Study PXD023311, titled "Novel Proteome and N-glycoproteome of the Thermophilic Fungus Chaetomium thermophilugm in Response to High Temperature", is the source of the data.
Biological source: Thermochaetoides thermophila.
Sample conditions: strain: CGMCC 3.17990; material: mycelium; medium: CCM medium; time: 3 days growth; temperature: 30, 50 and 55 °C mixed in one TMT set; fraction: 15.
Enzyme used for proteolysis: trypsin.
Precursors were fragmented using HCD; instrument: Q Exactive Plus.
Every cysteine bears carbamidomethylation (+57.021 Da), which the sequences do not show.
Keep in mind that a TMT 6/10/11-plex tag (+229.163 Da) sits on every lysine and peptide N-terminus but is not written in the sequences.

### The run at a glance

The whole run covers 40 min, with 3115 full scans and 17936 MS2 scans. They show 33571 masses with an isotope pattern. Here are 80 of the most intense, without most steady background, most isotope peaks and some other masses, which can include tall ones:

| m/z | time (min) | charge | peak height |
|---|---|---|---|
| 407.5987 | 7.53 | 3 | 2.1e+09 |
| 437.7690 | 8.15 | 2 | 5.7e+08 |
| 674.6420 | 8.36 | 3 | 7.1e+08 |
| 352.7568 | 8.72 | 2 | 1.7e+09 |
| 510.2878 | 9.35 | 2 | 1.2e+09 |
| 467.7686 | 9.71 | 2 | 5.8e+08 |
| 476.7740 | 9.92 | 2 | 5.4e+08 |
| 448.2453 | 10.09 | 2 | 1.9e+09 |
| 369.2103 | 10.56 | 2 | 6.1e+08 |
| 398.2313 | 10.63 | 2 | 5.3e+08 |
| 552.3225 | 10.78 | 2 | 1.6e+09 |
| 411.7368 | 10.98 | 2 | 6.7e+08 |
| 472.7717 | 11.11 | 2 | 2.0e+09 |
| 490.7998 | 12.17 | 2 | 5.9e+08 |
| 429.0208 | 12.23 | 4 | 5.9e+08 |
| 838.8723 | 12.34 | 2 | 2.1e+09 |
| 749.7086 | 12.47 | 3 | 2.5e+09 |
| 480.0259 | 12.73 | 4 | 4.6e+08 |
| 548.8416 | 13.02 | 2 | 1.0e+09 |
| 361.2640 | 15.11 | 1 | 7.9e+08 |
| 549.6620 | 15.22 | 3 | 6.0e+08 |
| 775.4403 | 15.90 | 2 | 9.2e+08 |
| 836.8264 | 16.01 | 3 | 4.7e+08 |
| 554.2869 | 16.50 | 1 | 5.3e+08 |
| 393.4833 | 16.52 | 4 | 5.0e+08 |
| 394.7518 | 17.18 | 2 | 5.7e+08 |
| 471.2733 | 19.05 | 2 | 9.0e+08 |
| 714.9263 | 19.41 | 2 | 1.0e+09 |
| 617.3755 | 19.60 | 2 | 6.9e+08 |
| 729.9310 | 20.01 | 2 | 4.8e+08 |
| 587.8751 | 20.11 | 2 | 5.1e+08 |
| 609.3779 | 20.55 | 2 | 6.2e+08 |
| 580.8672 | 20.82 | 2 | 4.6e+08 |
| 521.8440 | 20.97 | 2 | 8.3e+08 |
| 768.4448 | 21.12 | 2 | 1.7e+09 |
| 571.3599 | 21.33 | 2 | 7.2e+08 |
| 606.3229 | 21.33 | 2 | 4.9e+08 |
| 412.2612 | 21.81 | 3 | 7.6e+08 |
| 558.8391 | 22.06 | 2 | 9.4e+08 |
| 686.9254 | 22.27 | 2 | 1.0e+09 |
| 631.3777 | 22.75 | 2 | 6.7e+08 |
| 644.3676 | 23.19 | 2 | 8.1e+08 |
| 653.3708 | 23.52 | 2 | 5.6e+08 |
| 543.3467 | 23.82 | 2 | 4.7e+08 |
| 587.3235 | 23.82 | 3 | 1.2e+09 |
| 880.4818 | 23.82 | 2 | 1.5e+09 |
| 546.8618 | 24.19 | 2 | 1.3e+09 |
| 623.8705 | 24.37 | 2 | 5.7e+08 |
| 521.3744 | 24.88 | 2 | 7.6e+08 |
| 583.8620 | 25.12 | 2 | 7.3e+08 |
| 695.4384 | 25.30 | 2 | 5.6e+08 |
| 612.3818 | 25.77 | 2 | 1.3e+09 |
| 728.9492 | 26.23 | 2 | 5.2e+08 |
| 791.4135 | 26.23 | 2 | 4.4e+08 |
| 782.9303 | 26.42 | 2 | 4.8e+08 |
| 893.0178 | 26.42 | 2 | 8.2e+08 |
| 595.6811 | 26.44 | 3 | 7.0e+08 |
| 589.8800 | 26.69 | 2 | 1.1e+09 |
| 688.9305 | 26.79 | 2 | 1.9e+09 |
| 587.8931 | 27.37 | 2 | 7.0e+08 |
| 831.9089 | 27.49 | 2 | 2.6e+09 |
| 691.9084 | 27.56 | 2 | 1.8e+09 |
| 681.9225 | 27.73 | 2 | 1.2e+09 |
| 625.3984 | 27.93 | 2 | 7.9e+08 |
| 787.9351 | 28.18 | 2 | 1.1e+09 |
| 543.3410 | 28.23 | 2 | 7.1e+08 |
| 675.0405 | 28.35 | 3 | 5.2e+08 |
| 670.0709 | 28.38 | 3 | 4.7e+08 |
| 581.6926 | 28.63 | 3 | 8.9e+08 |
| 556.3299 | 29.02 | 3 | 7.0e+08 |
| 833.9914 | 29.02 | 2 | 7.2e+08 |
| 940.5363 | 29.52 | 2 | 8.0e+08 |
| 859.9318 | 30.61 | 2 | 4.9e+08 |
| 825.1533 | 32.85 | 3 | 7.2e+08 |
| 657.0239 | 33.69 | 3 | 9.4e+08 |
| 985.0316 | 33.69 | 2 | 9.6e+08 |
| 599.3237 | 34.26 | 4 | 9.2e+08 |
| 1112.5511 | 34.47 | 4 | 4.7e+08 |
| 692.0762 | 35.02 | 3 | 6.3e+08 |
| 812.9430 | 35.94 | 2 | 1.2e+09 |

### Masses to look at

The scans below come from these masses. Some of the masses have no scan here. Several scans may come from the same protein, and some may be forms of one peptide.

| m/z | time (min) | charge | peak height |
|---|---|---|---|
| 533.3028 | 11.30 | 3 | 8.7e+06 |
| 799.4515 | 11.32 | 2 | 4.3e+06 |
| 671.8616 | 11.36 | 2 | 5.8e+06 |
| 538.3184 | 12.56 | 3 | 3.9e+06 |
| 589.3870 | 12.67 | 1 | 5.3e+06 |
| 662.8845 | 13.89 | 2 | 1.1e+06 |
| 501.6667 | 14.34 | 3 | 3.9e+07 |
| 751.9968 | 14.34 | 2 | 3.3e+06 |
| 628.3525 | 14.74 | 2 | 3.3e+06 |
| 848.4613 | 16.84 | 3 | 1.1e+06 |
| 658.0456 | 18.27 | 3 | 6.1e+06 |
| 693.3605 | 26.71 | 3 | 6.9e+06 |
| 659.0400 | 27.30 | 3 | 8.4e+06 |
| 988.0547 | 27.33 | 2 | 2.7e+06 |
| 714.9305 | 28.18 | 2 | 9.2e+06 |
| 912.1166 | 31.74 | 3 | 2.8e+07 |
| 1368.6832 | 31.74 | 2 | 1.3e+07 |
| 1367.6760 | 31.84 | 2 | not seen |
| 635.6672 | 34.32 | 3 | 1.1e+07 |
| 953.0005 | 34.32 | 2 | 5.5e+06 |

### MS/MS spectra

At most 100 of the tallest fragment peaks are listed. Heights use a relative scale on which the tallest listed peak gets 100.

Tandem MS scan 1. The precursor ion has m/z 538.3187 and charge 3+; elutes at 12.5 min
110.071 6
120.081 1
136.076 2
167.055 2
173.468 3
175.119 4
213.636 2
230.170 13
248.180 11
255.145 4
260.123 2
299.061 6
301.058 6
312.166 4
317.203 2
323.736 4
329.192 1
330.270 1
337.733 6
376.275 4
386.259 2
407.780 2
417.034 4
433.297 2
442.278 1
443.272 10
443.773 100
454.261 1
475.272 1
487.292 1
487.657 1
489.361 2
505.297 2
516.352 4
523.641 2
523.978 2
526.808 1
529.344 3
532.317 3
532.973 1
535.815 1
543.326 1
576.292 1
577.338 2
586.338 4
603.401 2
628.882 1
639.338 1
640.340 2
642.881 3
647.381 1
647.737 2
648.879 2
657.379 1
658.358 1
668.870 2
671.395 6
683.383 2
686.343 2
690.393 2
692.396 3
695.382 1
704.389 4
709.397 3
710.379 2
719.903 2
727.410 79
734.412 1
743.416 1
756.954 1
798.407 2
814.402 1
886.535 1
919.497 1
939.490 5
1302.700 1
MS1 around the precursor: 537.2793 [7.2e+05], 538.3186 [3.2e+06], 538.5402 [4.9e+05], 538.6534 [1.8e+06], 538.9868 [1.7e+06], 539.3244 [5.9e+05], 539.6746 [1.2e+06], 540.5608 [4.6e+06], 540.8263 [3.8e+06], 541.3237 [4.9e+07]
Ions assigned: 443.773 = b4(2+) | 727.410 = y7 | 230.170 = whole tag | 671.395 = b9(2+) | 337.733 = b2(2+) | 939.490 = y9 | 312.166 = y3-NH3 | 586.338 = b7(2+) | 255.145 = y2-NH3 | 175.119 = y1 | 532.317 = parent-H2O(3+) | 642.881 = b8(2+) | 709.397 = y7-H2O | 386.259 = b3(2+) | 710.379 = y7-NH3 | 317.203 = b1 | 577.338 = b7-H2O(2+) | 648.879 = y10(2+) | 329.192 = y3 | 535.815 = b6(2+) | 526.808 = b6-H2O(2+) | 886.535 = b4 | 543.326 = y5 | 442.278 = y4
Top hit: SKPDPSTLGPR
Certainty: almost certain

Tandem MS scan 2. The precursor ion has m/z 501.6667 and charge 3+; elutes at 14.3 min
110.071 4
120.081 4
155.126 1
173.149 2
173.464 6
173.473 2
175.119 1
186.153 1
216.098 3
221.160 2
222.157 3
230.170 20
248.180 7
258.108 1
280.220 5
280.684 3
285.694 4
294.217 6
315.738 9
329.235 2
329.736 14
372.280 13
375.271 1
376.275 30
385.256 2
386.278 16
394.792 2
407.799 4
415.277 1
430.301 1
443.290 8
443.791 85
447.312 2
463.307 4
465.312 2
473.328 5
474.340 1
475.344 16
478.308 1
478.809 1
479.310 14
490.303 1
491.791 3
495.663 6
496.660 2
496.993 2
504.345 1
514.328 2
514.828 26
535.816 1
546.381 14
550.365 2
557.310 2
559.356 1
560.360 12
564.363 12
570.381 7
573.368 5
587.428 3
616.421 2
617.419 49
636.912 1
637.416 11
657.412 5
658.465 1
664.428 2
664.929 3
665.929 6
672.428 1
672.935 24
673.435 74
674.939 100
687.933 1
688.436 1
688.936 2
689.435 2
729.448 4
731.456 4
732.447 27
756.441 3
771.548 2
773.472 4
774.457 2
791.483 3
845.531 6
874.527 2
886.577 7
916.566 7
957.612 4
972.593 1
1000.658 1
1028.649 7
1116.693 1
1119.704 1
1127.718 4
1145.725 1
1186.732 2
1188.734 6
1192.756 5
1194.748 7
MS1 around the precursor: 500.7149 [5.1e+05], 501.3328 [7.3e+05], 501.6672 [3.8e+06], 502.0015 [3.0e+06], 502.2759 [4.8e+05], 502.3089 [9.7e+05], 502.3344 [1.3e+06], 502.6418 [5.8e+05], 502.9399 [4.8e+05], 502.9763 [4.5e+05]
Ions assigned: 443.791 = b4(2+) | 617.419 = y4 | 376.275 = y1 | 732.447 = y5 | 514.828 = b6(2+) | 230.170 = whole tag | 475.344 = y2 | 386.278 = b3(2+) | 479.310 = b5(2+) | 329.736 = b2(2+) | 546.381 = y3 | 564.363 = b7(2+) | 1028.649 = b6 | 886.577 = b4 | 916.566 = y7 | 294.217 = b1(2+) | 845.531 = y6 | 495.663 = parent-H2O(3+) | 1127.718 = b7 | 957.612 = b5 | 587.428 = b1 | 771.548 = b3 | 1000.658 = a6 | 658.465 = b2 | 258.108 = internal DAA
Top hit: KAIDAAVK
Certainty: almost certain

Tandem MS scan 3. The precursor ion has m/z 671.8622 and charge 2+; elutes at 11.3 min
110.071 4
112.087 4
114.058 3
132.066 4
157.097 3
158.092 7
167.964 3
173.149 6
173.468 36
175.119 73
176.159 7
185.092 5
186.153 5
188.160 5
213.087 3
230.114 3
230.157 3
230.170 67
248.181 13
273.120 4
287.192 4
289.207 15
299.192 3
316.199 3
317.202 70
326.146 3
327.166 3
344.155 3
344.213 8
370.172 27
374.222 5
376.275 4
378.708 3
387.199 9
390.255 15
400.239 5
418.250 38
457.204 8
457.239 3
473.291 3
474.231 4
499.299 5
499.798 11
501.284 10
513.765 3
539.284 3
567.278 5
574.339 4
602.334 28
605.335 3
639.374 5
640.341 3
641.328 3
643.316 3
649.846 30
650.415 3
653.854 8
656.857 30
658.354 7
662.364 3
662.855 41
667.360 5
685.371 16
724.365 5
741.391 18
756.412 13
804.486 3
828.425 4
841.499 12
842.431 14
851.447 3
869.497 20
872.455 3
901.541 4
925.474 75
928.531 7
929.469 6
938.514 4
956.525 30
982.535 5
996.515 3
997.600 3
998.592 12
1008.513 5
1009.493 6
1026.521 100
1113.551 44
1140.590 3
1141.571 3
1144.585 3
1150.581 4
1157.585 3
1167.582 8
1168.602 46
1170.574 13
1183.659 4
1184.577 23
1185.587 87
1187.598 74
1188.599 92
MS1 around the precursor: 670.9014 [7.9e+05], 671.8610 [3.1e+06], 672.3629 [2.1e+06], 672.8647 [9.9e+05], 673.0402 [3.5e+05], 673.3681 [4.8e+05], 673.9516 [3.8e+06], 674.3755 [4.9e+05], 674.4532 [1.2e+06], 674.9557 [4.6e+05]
Ions assigned: 1026.521 = y10 | 925.474 = y9 | 175.119 = y1 | 317.202 = b1 | 230.170 = whole tag | 1168.602 = b10 | 662.855 = parent-H2O(2+) | 418.250 = b2 | 956.525 = b8 | 602.334 = b4 | 370.172 = y3-NH3 | 869.497 = b7 | 741.391 = y7 | 390.255 = a2 | 289.207 = a1 | 756.412 = b6 | 841.499 = a7 | 387.199 = y3 | 457.204 = y4-NH3 | 928.531 = a8 | 158.092 = y1-NH3 | 1009.493 = y10-NH3 | 185.092 = internal PS | 400.239 = b2-H2O | 1008.513 = y10-H2O | 724.365 = y7-NH3 | 567.278 = internal PGLSPD | 273.120 = y2-NH3 | 828.425 = y8 | 574.339 = a4 | 938.514 = b8-H2O | 112.087 = imm R-NH3 | 474.231 = y4 | 539.284 = internal PSPGLS | 213.087 = internal PD | 157.097 = internal PS-CO | 513.765 = y10(2+)
Top hit: STPSPGLSPDR
Certainty: almost certain

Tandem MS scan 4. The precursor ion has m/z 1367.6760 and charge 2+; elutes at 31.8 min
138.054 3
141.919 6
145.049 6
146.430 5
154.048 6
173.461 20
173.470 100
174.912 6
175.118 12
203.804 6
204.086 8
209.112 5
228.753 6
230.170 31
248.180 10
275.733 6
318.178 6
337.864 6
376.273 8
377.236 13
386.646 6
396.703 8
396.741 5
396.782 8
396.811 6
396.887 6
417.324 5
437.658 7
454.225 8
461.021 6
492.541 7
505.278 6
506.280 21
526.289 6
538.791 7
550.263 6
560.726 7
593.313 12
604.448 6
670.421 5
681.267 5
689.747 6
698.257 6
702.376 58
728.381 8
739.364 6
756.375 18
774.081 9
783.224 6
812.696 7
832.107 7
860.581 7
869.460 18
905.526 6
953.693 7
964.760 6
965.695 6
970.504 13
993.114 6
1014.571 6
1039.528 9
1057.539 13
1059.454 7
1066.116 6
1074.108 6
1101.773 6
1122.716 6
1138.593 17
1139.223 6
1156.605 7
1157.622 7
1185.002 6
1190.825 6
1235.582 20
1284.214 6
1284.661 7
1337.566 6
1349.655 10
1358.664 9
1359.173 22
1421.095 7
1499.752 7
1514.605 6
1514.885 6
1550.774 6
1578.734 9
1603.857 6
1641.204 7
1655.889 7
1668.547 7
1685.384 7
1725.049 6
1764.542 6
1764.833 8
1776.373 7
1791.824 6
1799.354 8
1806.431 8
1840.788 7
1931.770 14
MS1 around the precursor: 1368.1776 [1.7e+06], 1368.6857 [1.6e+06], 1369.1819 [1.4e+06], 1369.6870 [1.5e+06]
Ions assigned: 702.376 = y6 | 230.170 = whole tag | 1359.173 = parent-H2O(2+) M+1 | 506.280 = b2 | 1235.582 = y11 | 869.460 = b5 | 756.375 = b4 | 1138.593 = b8-H2O | 377.236 = b1 | 1057.539 = b7 | 970.504 = b6 | 593.313 = b3 | 175.118 = y1 | 1039.528 = b7-H2O | 1578.734 = y14 | 1358.664 = parent-H2O(2+) | 728.381 = a4 | 1764.833 = y16 | 1499.752 = b11 | 1156.605 = b8 | 1284.661 = b9
Top hit: FESYLTSVQTNPSSFDGEELVR
Certainty: almost certain

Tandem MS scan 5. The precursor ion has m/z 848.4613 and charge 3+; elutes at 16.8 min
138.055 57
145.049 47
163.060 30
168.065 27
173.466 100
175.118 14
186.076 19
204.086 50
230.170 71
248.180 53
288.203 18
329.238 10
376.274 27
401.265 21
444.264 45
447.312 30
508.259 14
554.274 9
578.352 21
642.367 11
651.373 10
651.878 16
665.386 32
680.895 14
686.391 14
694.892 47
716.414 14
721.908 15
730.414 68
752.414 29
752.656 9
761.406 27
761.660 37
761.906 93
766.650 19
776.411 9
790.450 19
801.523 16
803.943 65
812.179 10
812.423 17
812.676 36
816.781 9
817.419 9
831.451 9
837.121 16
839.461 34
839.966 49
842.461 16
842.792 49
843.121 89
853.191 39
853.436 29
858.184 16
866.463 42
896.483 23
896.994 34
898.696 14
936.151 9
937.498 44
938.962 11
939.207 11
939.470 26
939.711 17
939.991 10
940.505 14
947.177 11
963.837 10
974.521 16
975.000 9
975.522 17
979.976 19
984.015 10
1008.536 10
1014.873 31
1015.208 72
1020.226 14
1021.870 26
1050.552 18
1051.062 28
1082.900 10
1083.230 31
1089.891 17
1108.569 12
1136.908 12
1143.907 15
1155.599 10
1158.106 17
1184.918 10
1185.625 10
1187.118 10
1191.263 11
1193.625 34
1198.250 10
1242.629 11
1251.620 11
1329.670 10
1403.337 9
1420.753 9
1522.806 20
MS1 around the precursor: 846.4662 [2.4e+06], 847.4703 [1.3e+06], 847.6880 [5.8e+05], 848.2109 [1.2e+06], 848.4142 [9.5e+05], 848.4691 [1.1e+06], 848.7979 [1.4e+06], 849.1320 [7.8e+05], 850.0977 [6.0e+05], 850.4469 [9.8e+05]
Ions assigned: 843.121 = parent-NH3(3+) M+1 | 230.170 = whole tag | 730.414 = b10(2+) | 803.943 = b11(2+) | 842.792 = parent-NH3(3+) | 839.966 = b12(2+) M+1 | 694.892 = b9(2+) | 444.264 = b2 | 937.498 = y7 | 866.463 = y6 | 839.461 = b12(2+) | 665.386 = y4 | 447.312 = y2 | 752.414 = y5 | 1051.062 = y16(2+) M+1 | 376.274 = y1 | 896.483 = b13(2+) | 401.265 = b3(2+) | 578.352 = y3 | 1050.552 = y16(2+) | 842.461 = parent-H2O(3+) | 801.523 = b3 | 651.878 = b8(2+) M+1 | 1242.629 = y10 | 642.367 = b8-H2O(2+) | 939.991 = b14(2+) | 1329.670 = y11 | 329.238 = b1 | 651.373 = b8(2+) | 1155.599 = y9 | 975.000 = b15-NH3(2+)
Top hit: VDKPQTSSSAFANSSMAK
Certainty: almost certain

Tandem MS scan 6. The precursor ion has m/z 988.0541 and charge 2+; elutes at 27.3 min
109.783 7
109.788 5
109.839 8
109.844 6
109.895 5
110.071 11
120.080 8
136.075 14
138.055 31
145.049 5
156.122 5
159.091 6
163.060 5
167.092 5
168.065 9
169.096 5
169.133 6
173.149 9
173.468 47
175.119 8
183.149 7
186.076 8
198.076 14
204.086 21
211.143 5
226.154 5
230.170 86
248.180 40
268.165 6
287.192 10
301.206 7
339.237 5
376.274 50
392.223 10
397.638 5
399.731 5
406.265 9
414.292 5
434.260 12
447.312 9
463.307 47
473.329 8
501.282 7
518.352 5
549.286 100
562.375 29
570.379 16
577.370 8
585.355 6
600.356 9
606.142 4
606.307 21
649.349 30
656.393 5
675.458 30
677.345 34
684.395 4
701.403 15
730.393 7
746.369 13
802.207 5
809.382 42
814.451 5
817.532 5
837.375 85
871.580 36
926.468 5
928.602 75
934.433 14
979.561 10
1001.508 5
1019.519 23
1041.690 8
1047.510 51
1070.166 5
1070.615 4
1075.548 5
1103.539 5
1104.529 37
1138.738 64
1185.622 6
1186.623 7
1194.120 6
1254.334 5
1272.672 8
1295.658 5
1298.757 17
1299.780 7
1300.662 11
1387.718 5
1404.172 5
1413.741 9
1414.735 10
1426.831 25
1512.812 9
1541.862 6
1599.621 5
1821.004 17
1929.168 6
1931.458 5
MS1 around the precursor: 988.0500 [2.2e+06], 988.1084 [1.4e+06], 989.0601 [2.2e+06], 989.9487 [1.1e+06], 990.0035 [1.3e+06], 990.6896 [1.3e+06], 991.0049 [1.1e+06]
Ions assigned: 549.286 = b3 | 230.170 = whole tag | 837.375 = b6 | 928.602 = y7 | 1138.738 = y9 | 1047.510 = b8 | 376.274 = y1 | 463.307 = y2 | 809.382 = a6 | 1104.529 = b9 | 871.580 = y6 | 677.345 = b5 | 649.349 = a5 | 675.458 = y4 | 562.375 = y3 | 1426.831 = y12 | 1019.519 = a8 | 606.307 = b4 | 1298.757 = y10 | 934.433 = b7 | 434.260 = b2 | 1300.662 = b11 | 287.192 = b1 | 1414.735 = b12 M+1 | 1413.741 = b12 | 1512.812 = b13 | 406.265 = a2 | 120.080 = imm F | 1041.690 = y8 | 577.370 = internal PIGPVL | 183.149 = internal PI-CO | 268.165 = internal PIG | 1541.862 = y13 | 211.143 = internal PI
Top hit: GFDGACPIGPVLVSK
Certainty: almost certain

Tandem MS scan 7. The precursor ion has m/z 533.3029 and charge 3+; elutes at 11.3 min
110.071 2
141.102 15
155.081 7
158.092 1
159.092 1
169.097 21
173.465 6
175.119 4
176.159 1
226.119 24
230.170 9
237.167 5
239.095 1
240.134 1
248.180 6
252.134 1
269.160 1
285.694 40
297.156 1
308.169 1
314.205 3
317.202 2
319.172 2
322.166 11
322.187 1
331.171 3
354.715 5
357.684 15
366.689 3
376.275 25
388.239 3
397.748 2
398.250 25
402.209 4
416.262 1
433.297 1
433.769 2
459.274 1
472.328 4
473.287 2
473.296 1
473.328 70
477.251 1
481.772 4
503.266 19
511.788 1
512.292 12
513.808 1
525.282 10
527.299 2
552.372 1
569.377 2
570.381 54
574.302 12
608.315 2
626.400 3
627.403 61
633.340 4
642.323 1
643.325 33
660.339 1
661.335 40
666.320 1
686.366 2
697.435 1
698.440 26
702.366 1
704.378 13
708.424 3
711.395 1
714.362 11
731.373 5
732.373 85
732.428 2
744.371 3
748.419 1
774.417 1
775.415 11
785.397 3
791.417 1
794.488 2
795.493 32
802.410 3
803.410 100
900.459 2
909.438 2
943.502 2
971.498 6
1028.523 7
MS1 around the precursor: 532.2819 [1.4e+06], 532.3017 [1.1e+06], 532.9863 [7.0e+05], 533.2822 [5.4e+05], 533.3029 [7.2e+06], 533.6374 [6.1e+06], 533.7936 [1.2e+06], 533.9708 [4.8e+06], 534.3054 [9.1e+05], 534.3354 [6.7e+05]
Ions assigned: 803.410 = b7 | 732.373 = b6 | 473.328 = y2 | 627.403 = y4 | 570.381 = y3 | 285.694 = y3(2+) | 661.335 = b5 | 643.325 = b5-H2O | 795.493 = y6 | 698.440 = y5 | 398.250 = y6(2+) | 376.275 = y1 | 226.119 = internal PAG | 169.097 = internal AP | 503.266 = b3 | 141.102 = internal AP-CO | 704.378 = a6 | 574.302 = b4 | 714.362 = b6-H2O | 775.415 = a7 | 230.170 = whole tag | 155.081 = internal GP | 1028.523 = b10 | 971.498 = b9 | 237.167 = y2(2+) | 633.340 = a5 | 785.397 = b7-H2O | 388.239 = b2 | 314.205 = y4(2+) | 317.202 = b1 | 527.299 = parent-H2O(3+) | 943.502 = a9 | 433.769 = y7(2+) | 900.459 = b8 | 297.156 = internal APAG | 552.372 = y3-H2O | 252.134 = internal GPP | 240.134 = internal AAP
Top hit: SADASAAPAGPPK
Certainty: almost certain

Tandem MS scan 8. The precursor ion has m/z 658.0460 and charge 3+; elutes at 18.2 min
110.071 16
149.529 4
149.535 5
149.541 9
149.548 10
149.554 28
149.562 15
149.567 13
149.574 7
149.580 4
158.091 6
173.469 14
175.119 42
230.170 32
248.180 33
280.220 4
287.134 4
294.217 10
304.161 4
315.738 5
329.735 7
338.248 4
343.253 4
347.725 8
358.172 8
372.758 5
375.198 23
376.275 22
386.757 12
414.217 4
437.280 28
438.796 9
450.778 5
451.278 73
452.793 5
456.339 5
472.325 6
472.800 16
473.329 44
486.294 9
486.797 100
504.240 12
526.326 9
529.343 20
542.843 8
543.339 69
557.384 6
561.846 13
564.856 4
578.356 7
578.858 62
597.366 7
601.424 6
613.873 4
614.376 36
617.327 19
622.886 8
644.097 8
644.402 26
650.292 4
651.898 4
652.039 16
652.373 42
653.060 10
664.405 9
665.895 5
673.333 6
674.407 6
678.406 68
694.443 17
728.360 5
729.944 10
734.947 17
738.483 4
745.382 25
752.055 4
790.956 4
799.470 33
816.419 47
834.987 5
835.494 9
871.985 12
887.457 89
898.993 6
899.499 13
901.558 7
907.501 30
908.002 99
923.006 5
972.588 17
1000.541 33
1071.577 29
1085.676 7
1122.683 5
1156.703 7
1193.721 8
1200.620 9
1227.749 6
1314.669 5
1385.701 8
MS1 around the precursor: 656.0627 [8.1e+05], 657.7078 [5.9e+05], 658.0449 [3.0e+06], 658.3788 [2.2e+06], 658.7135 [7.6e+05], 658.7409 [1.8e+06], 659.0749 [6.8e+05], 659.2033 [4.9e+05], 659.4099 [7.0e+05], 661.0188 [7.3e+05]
Ions assigned: 486.797 = b5(2+) | 887.457 = y8 | 451.278 = b4(2+) | 543.339 = b6(2+) | 678.406 = b9(2+) | 578.858 = b7(2+) | 816.419 = y7 | 652.373 = parent-NH3(3+) | 175.119 = y1 | 614.376 = b8(2+) | 1000.541 = y9 | 799.470 = b11(2+) | 230.170 = whole tag | 1071.577 = y10 | 745.382 = y6 | 375.198 = y3 | 617.327 = y5 | 972.588 = b5 | 734.947 = b10(2+) | 652.039 = parent-H2O(3+) | 386.757 = b3(2+) | 504.240 = y4 | 294.217 = b1(2+) | 835.494 = b12(2+) M+1 | 1200.620 = y11 | 358.172 = y3-NH3 | 1385.701 = y13 | 1085.676 = b6 | 1156.703 = b7 | 329.735 = b2(2+) | 1227.749 = b8 | 158.091 = y1-NH3 | 728.360 = y6-NH3 | 834.987 = b12(2+) | 1314.669 = y12 | 287.134 = y2-NH3 | 304.161 = y2 | 790.956 = b11-NH3(2+)
Top hit: KANEAIAAQLEAER
Certainty: almost certain

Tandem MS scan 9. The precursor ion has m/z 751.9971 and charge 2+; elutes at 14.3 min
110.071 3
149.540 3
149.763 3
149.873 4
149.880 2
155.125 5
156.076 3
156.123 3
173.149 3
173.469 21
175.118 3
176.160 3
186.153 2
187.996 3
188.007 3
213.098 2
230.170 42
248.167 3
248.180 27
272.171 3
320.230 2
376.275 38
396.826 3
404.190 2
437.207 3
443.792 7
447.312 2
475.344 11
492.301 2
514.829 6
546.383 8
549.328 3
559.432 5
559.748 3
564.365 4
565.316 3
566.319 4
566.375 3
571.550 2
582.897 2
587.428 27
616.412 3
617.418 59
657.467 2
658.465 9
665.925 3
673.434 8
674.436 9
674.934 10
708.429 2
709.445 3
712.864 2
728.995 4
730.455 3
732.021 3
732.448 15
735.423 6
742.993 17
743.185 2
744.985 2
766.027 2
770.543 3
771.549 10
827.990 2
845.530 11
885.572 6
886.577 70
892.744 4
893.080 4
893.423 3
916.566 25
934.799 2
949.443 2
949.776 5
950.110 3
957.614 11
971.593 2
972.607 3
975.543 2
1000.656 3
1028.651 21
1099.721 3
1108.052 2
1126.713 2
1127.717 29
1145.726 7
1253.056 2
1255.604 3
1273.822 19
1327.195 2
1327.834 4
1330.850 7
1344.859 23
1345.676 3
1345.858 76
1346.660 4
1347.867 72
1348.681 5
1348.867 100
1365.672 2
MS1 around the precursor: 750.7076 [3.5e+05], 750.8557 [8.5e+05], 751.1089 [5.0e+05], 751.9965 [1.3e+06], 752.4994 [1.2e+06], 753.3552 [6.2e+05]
The same neutral mass as scan 2, at another charge and at about the same time. The peaks in common include scan 2's b7(2+), y1, y2, y3, y4, y5, y6 and y7.
Ions assigned: 886.577 = b4 | 617.418 = y4 | 230.170 = whole tag | 376.275 = y1 | 1127.717 = b7 | 587.428 = b1 | 916.566 = y7 | 1028.651 = b6 | 742.993 = parent-H2O(2+) | 732.448 = y5 | 475.344 = y2 | 957.614 = b5 | 845.530 = y6 | 771.549 = b3 | 658.465 = b2 | 546.383 = y3 | 443.792 = b4(2+) | 514.829 = b6(2+) | 559.432 = a1 | 564.365 = b7(2+) | 1099.721 = a7 | 1000.656 = a6
Top hit: KAIDAAVK
Certainty: almost certain

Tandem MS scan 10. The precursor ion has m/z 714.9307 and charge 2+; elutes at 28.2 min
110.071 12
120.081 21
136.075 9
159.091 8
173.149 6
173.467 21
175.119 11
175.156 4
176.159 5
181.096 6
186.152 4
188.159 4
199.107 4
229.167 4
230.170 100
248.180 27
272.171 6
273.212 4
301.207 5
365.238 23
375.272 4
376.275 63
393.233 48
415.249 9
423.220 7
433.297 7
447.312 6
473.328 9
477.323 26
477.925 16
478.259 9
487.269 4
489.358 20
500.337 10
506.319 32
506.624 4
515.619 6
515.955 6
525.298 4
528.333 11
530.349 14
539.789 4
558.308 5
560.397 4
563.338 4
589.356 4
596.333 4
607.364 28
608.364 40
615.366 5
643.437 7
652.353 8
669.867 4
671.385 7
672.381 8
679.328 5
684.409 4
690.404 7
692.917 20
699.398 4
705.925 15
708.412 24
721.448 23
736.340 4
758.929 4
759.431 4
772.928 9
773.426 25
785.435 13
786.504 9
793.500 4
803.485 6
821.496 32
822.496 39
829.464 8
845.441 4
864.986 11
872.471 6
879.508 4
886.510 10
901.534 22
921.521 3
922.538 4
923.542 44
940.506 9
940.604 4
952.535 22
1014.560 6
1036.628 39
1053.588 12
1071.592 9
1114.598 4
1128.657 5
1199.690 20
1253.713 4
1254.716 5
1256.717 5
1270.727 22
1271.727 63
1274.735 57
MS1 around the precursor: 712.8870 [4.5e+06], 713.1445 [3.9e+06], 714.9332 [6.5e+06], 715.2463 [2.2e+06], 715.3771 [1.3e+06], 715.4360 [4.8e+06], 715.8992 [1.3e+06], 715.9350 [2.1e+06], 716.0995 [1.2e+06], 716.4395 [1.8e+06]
Ions assigned: 230.170 = whole tag | 376.275 = y1 | 393.233 = b1 | 923.542 = y6 | 608.364 = y3 | 822.496 = y5 | 1036.628 = y7 | 821.496 = b5 | 506.319 = b2 | 607.364 = b3 | 477.323 = y2 | 708.412 = b4 | 365.238 = a1 | 721.448 = y4 | 952.535 = b6 | 705.925 = parent-H2O(2+) | 1053.588 = b7 | 136.075 = imm Y | 690.404 = b4-H2O | 803.485 = b5-H2O | 793.500 = a5 | 589.356 = b3-H2O
Top hit: YLTTLMTK
Certainty: almost certain

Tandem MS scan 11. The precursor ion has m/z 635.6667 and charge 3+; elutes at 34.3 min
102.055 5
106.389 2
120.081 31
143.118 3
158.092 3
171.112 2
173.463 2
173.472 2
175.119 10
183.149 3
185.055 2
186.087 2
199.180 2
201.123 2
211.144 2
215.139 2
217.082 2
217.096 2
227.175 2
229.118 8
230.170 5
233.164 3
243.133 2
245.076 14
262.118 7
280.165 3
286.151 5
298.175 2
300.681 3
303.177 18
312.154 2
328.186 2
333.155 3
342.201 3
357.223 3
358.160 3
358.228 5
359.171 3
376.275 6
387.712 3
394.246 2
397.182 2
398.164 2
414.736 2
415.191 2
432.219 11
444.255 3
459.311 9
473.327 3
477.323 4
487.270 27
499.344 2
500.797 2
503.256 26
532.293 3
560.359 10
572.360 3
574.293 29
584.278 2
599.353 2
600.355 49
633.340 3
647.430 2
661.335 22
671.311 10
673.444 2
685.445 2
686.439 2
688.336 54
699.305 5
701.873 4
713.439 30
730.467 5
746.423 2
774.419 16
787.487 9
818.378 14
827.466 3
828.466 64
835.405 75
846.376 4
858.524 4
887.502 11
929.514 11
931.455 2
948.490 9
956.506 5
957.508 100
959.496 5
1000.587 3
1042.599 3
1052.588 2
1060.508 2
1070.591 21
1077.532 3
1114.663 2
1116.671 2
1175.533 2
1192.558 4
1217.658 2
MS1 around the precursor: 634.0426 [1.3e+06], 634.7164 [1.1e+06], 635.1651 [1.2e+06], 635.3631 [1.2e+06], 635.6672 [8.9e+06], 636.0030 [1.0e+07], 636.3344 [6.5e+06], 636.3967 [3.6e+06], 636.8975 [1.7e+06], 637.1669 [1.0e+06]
Ions assigned: 957.508 = b6 | 835.405 = y7 | 828.466 = b5 | 688.336 = y6 | 600.355 = b3 | 120.081 = imm F | 713.439 = b4 | 574.293 = y5 | 487.270 = b2 | 503.256 = y4 | 1070.591 = b7 | 303.177 = y2 | 245.076 = internal DE | 818.378 = y7-NH3 | 929.514 = a6 | 432.219 = y3 | 175.119 = y1 | 671.311 = y6-NH3 | 948.490 = y8 | 229.118 = internal LD | 262.118 = internal FN | 358.228 = b1 | 102.055 = imm E | 286.151 = y2-NH3 | 230.170 = whole tag | 1192.558 = y10 | 572.360 = a3 | 333.155 = internal FNA | 1042.599 = a7 | 158.092 = y1-NH3 | 1077.532 = y9 | 342.201 = internal LLD | 358.160 = internal LDE | 186.087 = internal NA | 215.139 = internal EL-CO | 1052.588 = b7-H2O | 227.175 = internal LL | 199.180 = internal LL-CO | 217.082 = internal DE-CO | 201.123 = internal LD-CO | 685.445 = a4 | 1060.508 = y9-NH3 | 243.133 = internal EL | 415.191 = y3-NH3 | 931.455 = y8-NH3 | 1217.658 = b8 | 1175.533 = y10-NH3
Top hit: QELLDEIFNAAEQR
Certainty: almost certain

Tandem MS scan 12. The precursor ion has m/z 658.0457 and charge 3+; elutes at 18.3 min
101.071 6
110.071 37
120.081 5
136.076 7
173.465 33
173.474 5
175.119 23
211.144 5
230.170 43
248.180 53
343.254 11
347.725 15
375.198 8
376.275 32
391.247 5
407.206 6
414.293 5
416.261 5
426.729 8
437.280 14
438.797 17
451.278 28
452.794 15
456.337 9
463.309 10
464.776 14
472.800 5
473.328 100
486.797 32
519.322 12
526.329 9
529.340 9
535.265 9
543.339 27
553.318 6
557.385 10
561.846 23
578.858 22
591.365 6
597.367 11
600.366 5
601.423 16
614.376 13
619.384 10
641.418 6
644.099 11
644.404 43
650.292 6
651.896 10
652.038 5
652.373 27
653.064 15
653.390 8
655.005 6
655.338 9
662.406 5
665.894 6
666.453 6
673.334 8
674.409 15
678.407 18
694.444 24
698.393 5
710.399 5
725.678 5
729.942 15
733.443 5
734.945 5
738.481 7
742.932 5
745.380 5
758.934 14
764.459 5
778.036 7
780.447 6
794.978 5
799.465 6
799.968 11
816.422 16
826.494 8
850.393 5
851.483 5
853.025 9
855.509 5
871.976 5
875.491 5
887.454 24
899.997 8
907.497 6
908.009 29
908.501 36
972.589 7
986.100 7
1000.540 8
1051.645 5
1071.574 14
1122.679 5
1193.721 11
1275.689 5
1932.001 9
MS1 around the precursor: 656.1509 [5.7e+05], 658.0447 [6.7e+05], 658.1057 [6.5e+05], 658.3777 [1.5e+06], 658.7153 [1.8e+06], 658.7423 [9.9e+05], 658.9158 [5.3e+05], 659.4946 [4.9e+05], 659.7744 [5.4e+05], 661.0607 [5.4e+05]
Same precursor as scan 8 and at about the same time. Shared peaks include scan 8's b11(2+), y1, y3, y6, y7, y8, y9 and y10.
Ions assigned: 230.170 = whole tag | 486.797 = b5(2+) | 451.278 = b4(2+) | 543.339 = b6(2+) | 652.373 = parent-NH3(3+) | 887.454 = y8 | 175.119 = y1 | 578.858 = b7(2+) | 678.407 = b9(2+) | 816.422 = y7 | 1071.574 = y10 | 614.376 = b8(2+) | 799.968 = b11(2+) M+1 | 1000.540 = y9 | 375.198 = y3 | 972.589 = b5 | 799.465 = b11(2+) | 101.071 = imm Q | 745.380 = y6 | 652.038 = parent-H2O(3+) | 734.945 = b10(2+)
Top hit: KANEAIAAQLEAER
Certainty: almost certain

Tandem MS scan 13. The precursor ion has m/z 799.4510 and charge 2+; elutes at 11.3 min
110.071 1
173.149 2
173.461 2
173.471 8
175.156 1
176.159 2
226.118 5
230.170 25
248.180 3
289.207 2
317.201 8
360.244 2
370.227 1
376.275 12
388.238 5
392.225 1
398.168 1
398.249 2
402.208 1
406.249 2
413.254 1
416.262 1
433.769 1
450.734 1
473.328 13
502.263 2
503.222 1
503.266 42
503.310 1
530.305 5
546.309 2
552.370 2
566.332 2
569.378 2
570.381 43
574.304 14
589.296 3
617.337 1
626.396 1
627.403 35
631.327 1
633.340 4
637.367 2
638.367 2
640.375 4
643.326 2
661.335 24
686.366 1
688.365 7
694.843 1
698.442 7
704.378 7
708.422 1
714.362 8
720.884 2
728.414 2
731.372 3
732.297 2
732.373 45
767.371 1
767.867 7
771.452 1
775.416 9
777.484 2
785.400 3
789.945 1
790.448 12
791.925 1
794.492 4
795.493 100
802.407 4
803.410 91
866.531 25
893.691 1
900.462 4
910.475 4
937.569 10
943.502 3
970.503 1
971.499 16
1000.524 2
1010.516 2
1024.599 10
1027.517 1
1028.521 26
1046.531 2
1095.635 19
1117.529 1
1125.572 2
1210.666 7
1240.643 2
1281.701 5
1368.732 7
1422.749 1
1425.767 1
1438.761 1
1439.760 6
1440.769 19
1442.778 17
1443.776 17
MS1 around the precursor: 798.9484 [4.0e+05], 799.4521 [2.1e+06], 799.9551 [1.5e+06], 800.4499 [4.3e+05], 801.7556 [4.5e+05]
Same neutral mass as scan 7, at another charge and at about the same time. The peaks in common include scan 7's y1, y2, y3, y4, y5, y6, y6(2+) and y7(2+).
Ions assigned: 795.493 = y6 | 803.410 = b7 | 732.373 = b6 | 570.381 = y3 | 503.266 = b3 | 627.403 = y4 | 1028.521 = b10 | 230.170 = whole tag | 866.531 = y7 | 661.335 = b5 | 1095.635 = y10 | 971.499 = b9 | 574.304 = b4 | 473.328 = y2 | 790.448 = parent-H2O(2+) | 376.275 = y1 | 1024.599 = y9 | 937.569 = y8 | 775.416 = a7 | 317.201 = b1 | 714.362 = b6-H2O | 704.378 = a6 | 698.442 = y5 | 1210.666 = y11 | 388.238 = b2 | 226.118 = internal PAG | 1281.701 = y12 | 633.340 = a5 | 900.462 = b8 | 943.502 = a9 | 785.400 = b7-H2O | 289.207 = a1 | 552.370 = y3-H2O | 1010.516 = b10-H2O | 643.326 = b5-H2O | 360.244 = a2 | 1125.572 = b11 | 398.249 = y6(2+) | 546.309 = a4 | 1000.524 = a10 | 433.769 = y7(2+) | 370.227 = b2-H2O
Top hit: SADASAAPAGPPK
Certainty: almost certain

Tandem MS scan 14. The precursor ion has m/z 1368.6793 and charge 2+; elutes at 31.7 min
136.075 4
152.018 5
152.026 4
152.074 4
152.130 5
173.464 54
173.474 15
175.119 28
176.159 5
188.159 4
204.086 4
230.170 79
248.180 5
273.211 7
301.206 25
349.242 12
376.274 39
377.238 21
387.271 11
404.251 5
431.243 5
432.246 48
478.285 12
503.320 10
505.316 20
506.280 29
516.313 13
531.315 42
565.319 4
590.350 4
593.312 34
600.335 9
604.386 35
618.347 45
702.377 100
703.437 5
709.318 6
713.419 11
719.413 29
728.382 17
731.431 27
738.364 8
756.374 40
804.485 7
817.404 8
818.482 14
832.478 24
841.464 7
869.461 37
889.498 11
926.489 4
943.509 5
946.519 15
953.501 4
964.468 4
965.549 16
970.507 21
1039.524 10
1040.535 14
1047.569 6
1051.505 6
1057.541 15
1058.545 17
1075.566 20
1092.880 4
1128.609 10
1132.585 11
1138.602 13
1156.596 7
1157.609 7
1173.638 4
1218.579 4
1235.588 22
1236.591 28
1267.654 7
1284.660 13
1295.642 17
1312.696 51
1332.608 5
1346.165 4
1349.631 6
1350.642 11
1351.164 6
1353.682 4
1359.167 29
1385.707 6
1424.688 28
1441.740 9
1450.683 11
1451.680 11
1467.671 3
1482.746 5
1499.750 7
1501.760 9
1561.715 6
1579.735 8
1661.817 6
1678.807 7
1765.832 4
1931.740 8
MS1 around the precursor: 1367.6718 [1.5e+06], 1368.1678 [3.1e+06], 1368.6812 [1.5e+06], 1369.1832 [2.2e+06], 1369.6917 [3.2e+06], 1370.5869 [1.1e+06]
Ions assigned: 702.377 = y6 | 230.170 = whole tag | 756.374 = b4 | 869.461 = b5 | 593.312 = b3 | 506.280 = b2 | 1359.167 = parent-NH3(2+) | 1236.591 = y11 M+1 | 175.119 = y1 | 1235.588 = y11 | 970.507 = b6 | 377.238 = b1 | 728.382 = a4 | 1058.545 = b7 M+1 | 1057.541 = b7 | 1040.535 = b7-H2O M+1 | 1284.660 = b9 | 1138.602 = b8-H2O | 516.313 = y4 | 349.242 = a1 | 478.285 = a2 | 387.271 = y3 | 1451.680 = y13 M+1 | 1350.642 = y12 M+1 | 1450.683 = y13 | 1039.524 = b7-H2O | 1128.609 = a8 | 817.404 = y7 | 738.364 = b4-H2O | 1157.609 = b8 M+1 | 1499.750 = b11 | 841.464 = a5 | 1156.596 = b8 | 1561.715 = y14-NH3 | 1349.631 = y12 | 1385.707 = b10 | 1051.505 = y9 | 1332.608 = y12-NH3 | 136.075 = imm Y | 565.319 = a3 | 964.468 = y8
Top hit: FESYLTSVQTNPSSFDGEELVR as its M+2 isotope
Certainty: almost certain

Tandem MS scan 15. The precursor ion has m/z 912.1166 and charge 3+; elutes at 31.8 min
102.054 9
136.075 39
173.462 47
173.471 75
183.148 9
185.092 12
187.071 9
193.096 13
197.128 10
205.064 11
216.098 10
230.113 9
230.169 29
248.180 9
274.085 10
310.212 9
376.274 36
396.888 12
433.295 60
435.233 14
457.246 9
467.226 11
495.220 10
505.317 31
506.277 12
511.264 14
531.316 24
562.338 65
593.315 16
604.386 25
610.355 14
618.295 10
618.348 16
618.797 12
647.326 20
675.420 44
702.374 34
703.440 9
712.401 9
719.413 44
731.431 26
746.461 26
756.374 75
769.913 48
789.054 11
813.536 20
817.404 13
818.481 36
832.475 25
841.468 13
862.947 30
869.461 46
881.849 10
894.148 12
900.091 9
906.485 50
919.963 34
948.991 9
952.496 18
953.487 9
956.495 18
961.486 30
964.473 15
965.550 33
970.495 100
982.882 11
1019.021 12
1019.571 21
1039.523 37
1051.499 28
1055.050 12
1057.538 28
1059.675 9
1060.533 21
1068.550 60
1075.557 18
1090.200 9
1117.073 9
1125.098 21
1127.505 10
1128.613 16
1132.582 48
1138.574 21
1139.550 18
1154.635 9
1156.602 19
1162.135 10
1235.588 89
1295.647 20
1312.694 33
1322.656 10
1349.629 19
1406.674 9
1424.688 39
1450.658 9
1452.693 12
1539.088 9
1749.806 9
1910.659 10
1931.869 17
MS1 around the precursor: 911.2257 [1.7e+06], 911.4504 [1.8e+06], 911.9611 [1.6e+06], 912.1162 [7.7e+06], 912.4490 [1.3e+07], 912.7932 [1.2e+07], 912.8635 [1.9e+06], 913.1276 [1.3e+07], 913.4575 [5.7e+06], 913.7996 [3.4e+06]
Same neutral mass as scan 4, at another charge and at about the same time. Shared peaks include scan 4's b3, b4, b5, b6, b7, b8, y6 and y11.
Ions assigned: 970.495 = b6 | 1235.588 = y11 | 756.374 = b4 | 869.461 = b5 | 136.075 = imm Y | 1039.523 = b7-H2O | 702.374 = y6 | 230.169 = whole tag | 1057.538 = b7 | 1051.499 = y9 | 1349.629 = y12 | 1156.602 = b8 | 952.496 = b6-H2O | 1128.613 = a8 | 593.315 = b3 | 964.473 = y8 | 817.404 = y7 | 841.468 = a5 | 618.797 = y11(2+) M+1 | 506.277 = b2 | 618.295 = y11(2+) | 1450.658 = y13 | 102.054 = imm E
Top hit: FESYLTSVQTNPSSFDGEELVR
Certainty: almost certain

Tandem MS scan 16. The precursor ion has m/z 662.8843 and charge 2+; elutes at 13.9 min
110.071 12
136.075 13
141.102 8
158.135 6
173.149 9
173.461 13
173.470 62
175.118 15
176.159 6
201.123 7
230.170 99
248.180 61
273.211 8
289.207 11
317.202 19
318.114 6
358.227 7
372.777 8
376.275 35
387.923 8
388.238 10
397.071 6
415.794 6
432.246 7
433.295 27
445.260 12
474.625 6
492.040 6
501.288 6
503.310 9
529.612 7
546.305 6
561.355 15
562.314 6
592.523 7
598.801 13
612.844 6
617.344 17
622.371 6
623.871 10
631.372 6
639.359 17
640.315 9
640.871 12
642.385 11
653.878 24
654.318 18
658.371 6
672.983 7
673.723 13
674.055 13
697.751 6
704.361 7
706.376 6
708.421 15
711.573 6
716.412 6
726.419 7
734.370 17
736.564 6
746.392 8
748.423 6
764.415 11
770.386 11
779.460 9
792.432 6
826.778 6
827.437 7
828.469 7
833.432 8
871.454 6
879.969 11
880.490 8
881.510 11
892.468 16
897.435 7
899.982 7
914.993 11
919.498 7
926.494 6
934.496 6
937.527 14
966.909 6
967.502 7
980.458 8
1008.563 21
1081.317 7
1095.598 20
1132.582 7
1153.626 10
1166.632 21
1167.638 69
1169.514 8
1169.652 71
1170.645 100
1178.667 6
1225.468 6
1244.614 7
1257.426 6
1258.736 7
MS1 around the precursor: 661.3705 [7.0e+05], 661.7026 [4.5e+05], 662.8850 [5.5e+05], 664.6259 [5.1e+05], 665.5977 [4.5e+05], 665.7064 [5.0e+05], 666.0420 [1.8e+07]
Ions assigned: 230.170 = whole tag | 376.275 = y1 | 433.295 = y2 | 653.878 = parent-H2O(2+) | 1008.563 = y8 | 317.202 = b1 | 617.344 = b5 | 892.468 = b7 | 561.355 = y3 | 708.421 = y4 | 937.527 = y7 | 445.260 = b3 | 764.415 = b6 | 289.207 = a1 | 388.238 = b2 | 779.460 = y5 | 432.246 = y6-NH3(2+) | 546.305 = b4
Top hit: SAGTAFQGK
Certainty: almost certain

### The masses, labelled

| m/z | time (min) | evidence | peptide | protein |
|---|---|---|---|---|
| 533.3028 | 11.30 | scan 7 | SADASAAPAGPPK | NUP56 |
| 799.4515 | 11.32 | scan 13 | SADASAAPAGPPK | NUP56 |
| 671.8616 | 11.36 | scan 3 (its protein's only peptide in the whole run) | STPSPGLSPDR | cystathionine gamma-synthase (G0SAY7) (rests on one peptide) |
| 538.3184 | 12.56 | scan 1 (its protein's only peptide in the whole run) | SKPDPSTLGPR | Phospholipid-transporting ATPase (G0S5L6) (rests on one peptide) |
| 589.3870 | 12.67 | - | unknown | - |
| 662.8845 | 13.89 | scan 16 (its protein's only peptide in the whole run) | SAGTAFQGK | RRM domain-containing protein (G0SEZ0) (rests on one peptide) |
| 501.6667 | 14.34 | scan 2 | KAIDAAVK | Vacuolar ATP synthase subunit e-like protein (G0S198) |
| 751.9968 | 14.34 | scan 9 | KAIDAAVK | Vacuolar ATP synthase subunit e-like protein (G0S198) |
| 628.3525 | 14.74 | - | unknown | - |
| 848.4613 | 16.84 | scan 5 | VDKPQTSSSAFANSSMAK | NUP56 |
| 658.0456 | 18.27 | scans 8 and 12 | KANEAIAAQLEAER | chitin synthase (G0S3N8) |
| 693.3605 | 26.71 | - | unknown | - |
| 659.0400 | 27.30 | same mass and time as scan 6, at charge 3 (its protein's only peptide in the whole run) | GFDGACPIGPVLVSK | Fumarylacetoacetase-like C-terminal domain-containing protein (G0S640) (rests on one peptide) |
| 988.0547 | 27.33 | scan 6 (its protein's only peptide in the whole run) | GFDGACPIGPVLVSK | Fumarylacetoacetase-like C-terminal domain-containing protein (G0S640) (rests on one peptide) |
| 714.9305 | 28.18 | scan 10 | YLTTLMTK | chitin synthase (G0S3N8) |
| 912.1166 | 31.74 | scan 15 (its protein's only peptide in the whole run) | FESYLTSVQTNPSSFDGEELVR | Hemerythrin-like domain-containing protein (G0SC01) (rests on one peptide) |
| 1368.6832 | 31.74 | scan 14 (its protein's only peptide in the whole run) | FESYLTSVQTNPSSFDGEELVR as its M+2 isotope | Hemerythrin-like domain-containing protein (G0SC01) (rests on one peptide) |
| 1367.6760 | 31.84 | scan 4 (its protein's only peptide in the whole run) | FESYLTSVQTNPSSFDGEELVR | Hemerythrin-like domain-containing protein (G0SC01) (rests on one peptide) |
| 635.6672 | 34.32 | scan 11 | QELLDEIFNAAEQR | Vacuolar ATP synthase subunit e-like protein (G0S198) |
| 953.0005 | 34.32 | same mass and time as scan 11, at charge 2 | QELLDEIFNAAEQR | Vacuolar ATP synthase subunit e-like protein (G0S198) |

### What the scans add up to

- Scans 2, 9 and 11: 2 peptides of Vacuolar ATP synthase subunit e-like protein (CTHT_0012830, G0S198, Chaetomium thermophilum). These scans cover residues 92-105 and 150-157 of its 230 residues.
- Scans 5, 7 and 13: 2 peptides of Nucleoporin NUP56 (NUP56, G0S8I1, Chaetomium thermophilum). These scans cover residues 197-214 and 251-263 of its 524 residues.
- Scans 8, 10 and 12: 2 peptides of chitin synthase (CTHT_0030060, G0S3N8, Chaetomium thermophilum). These scans cover residues 333-346 and 1359-1366 of its 1789 residues.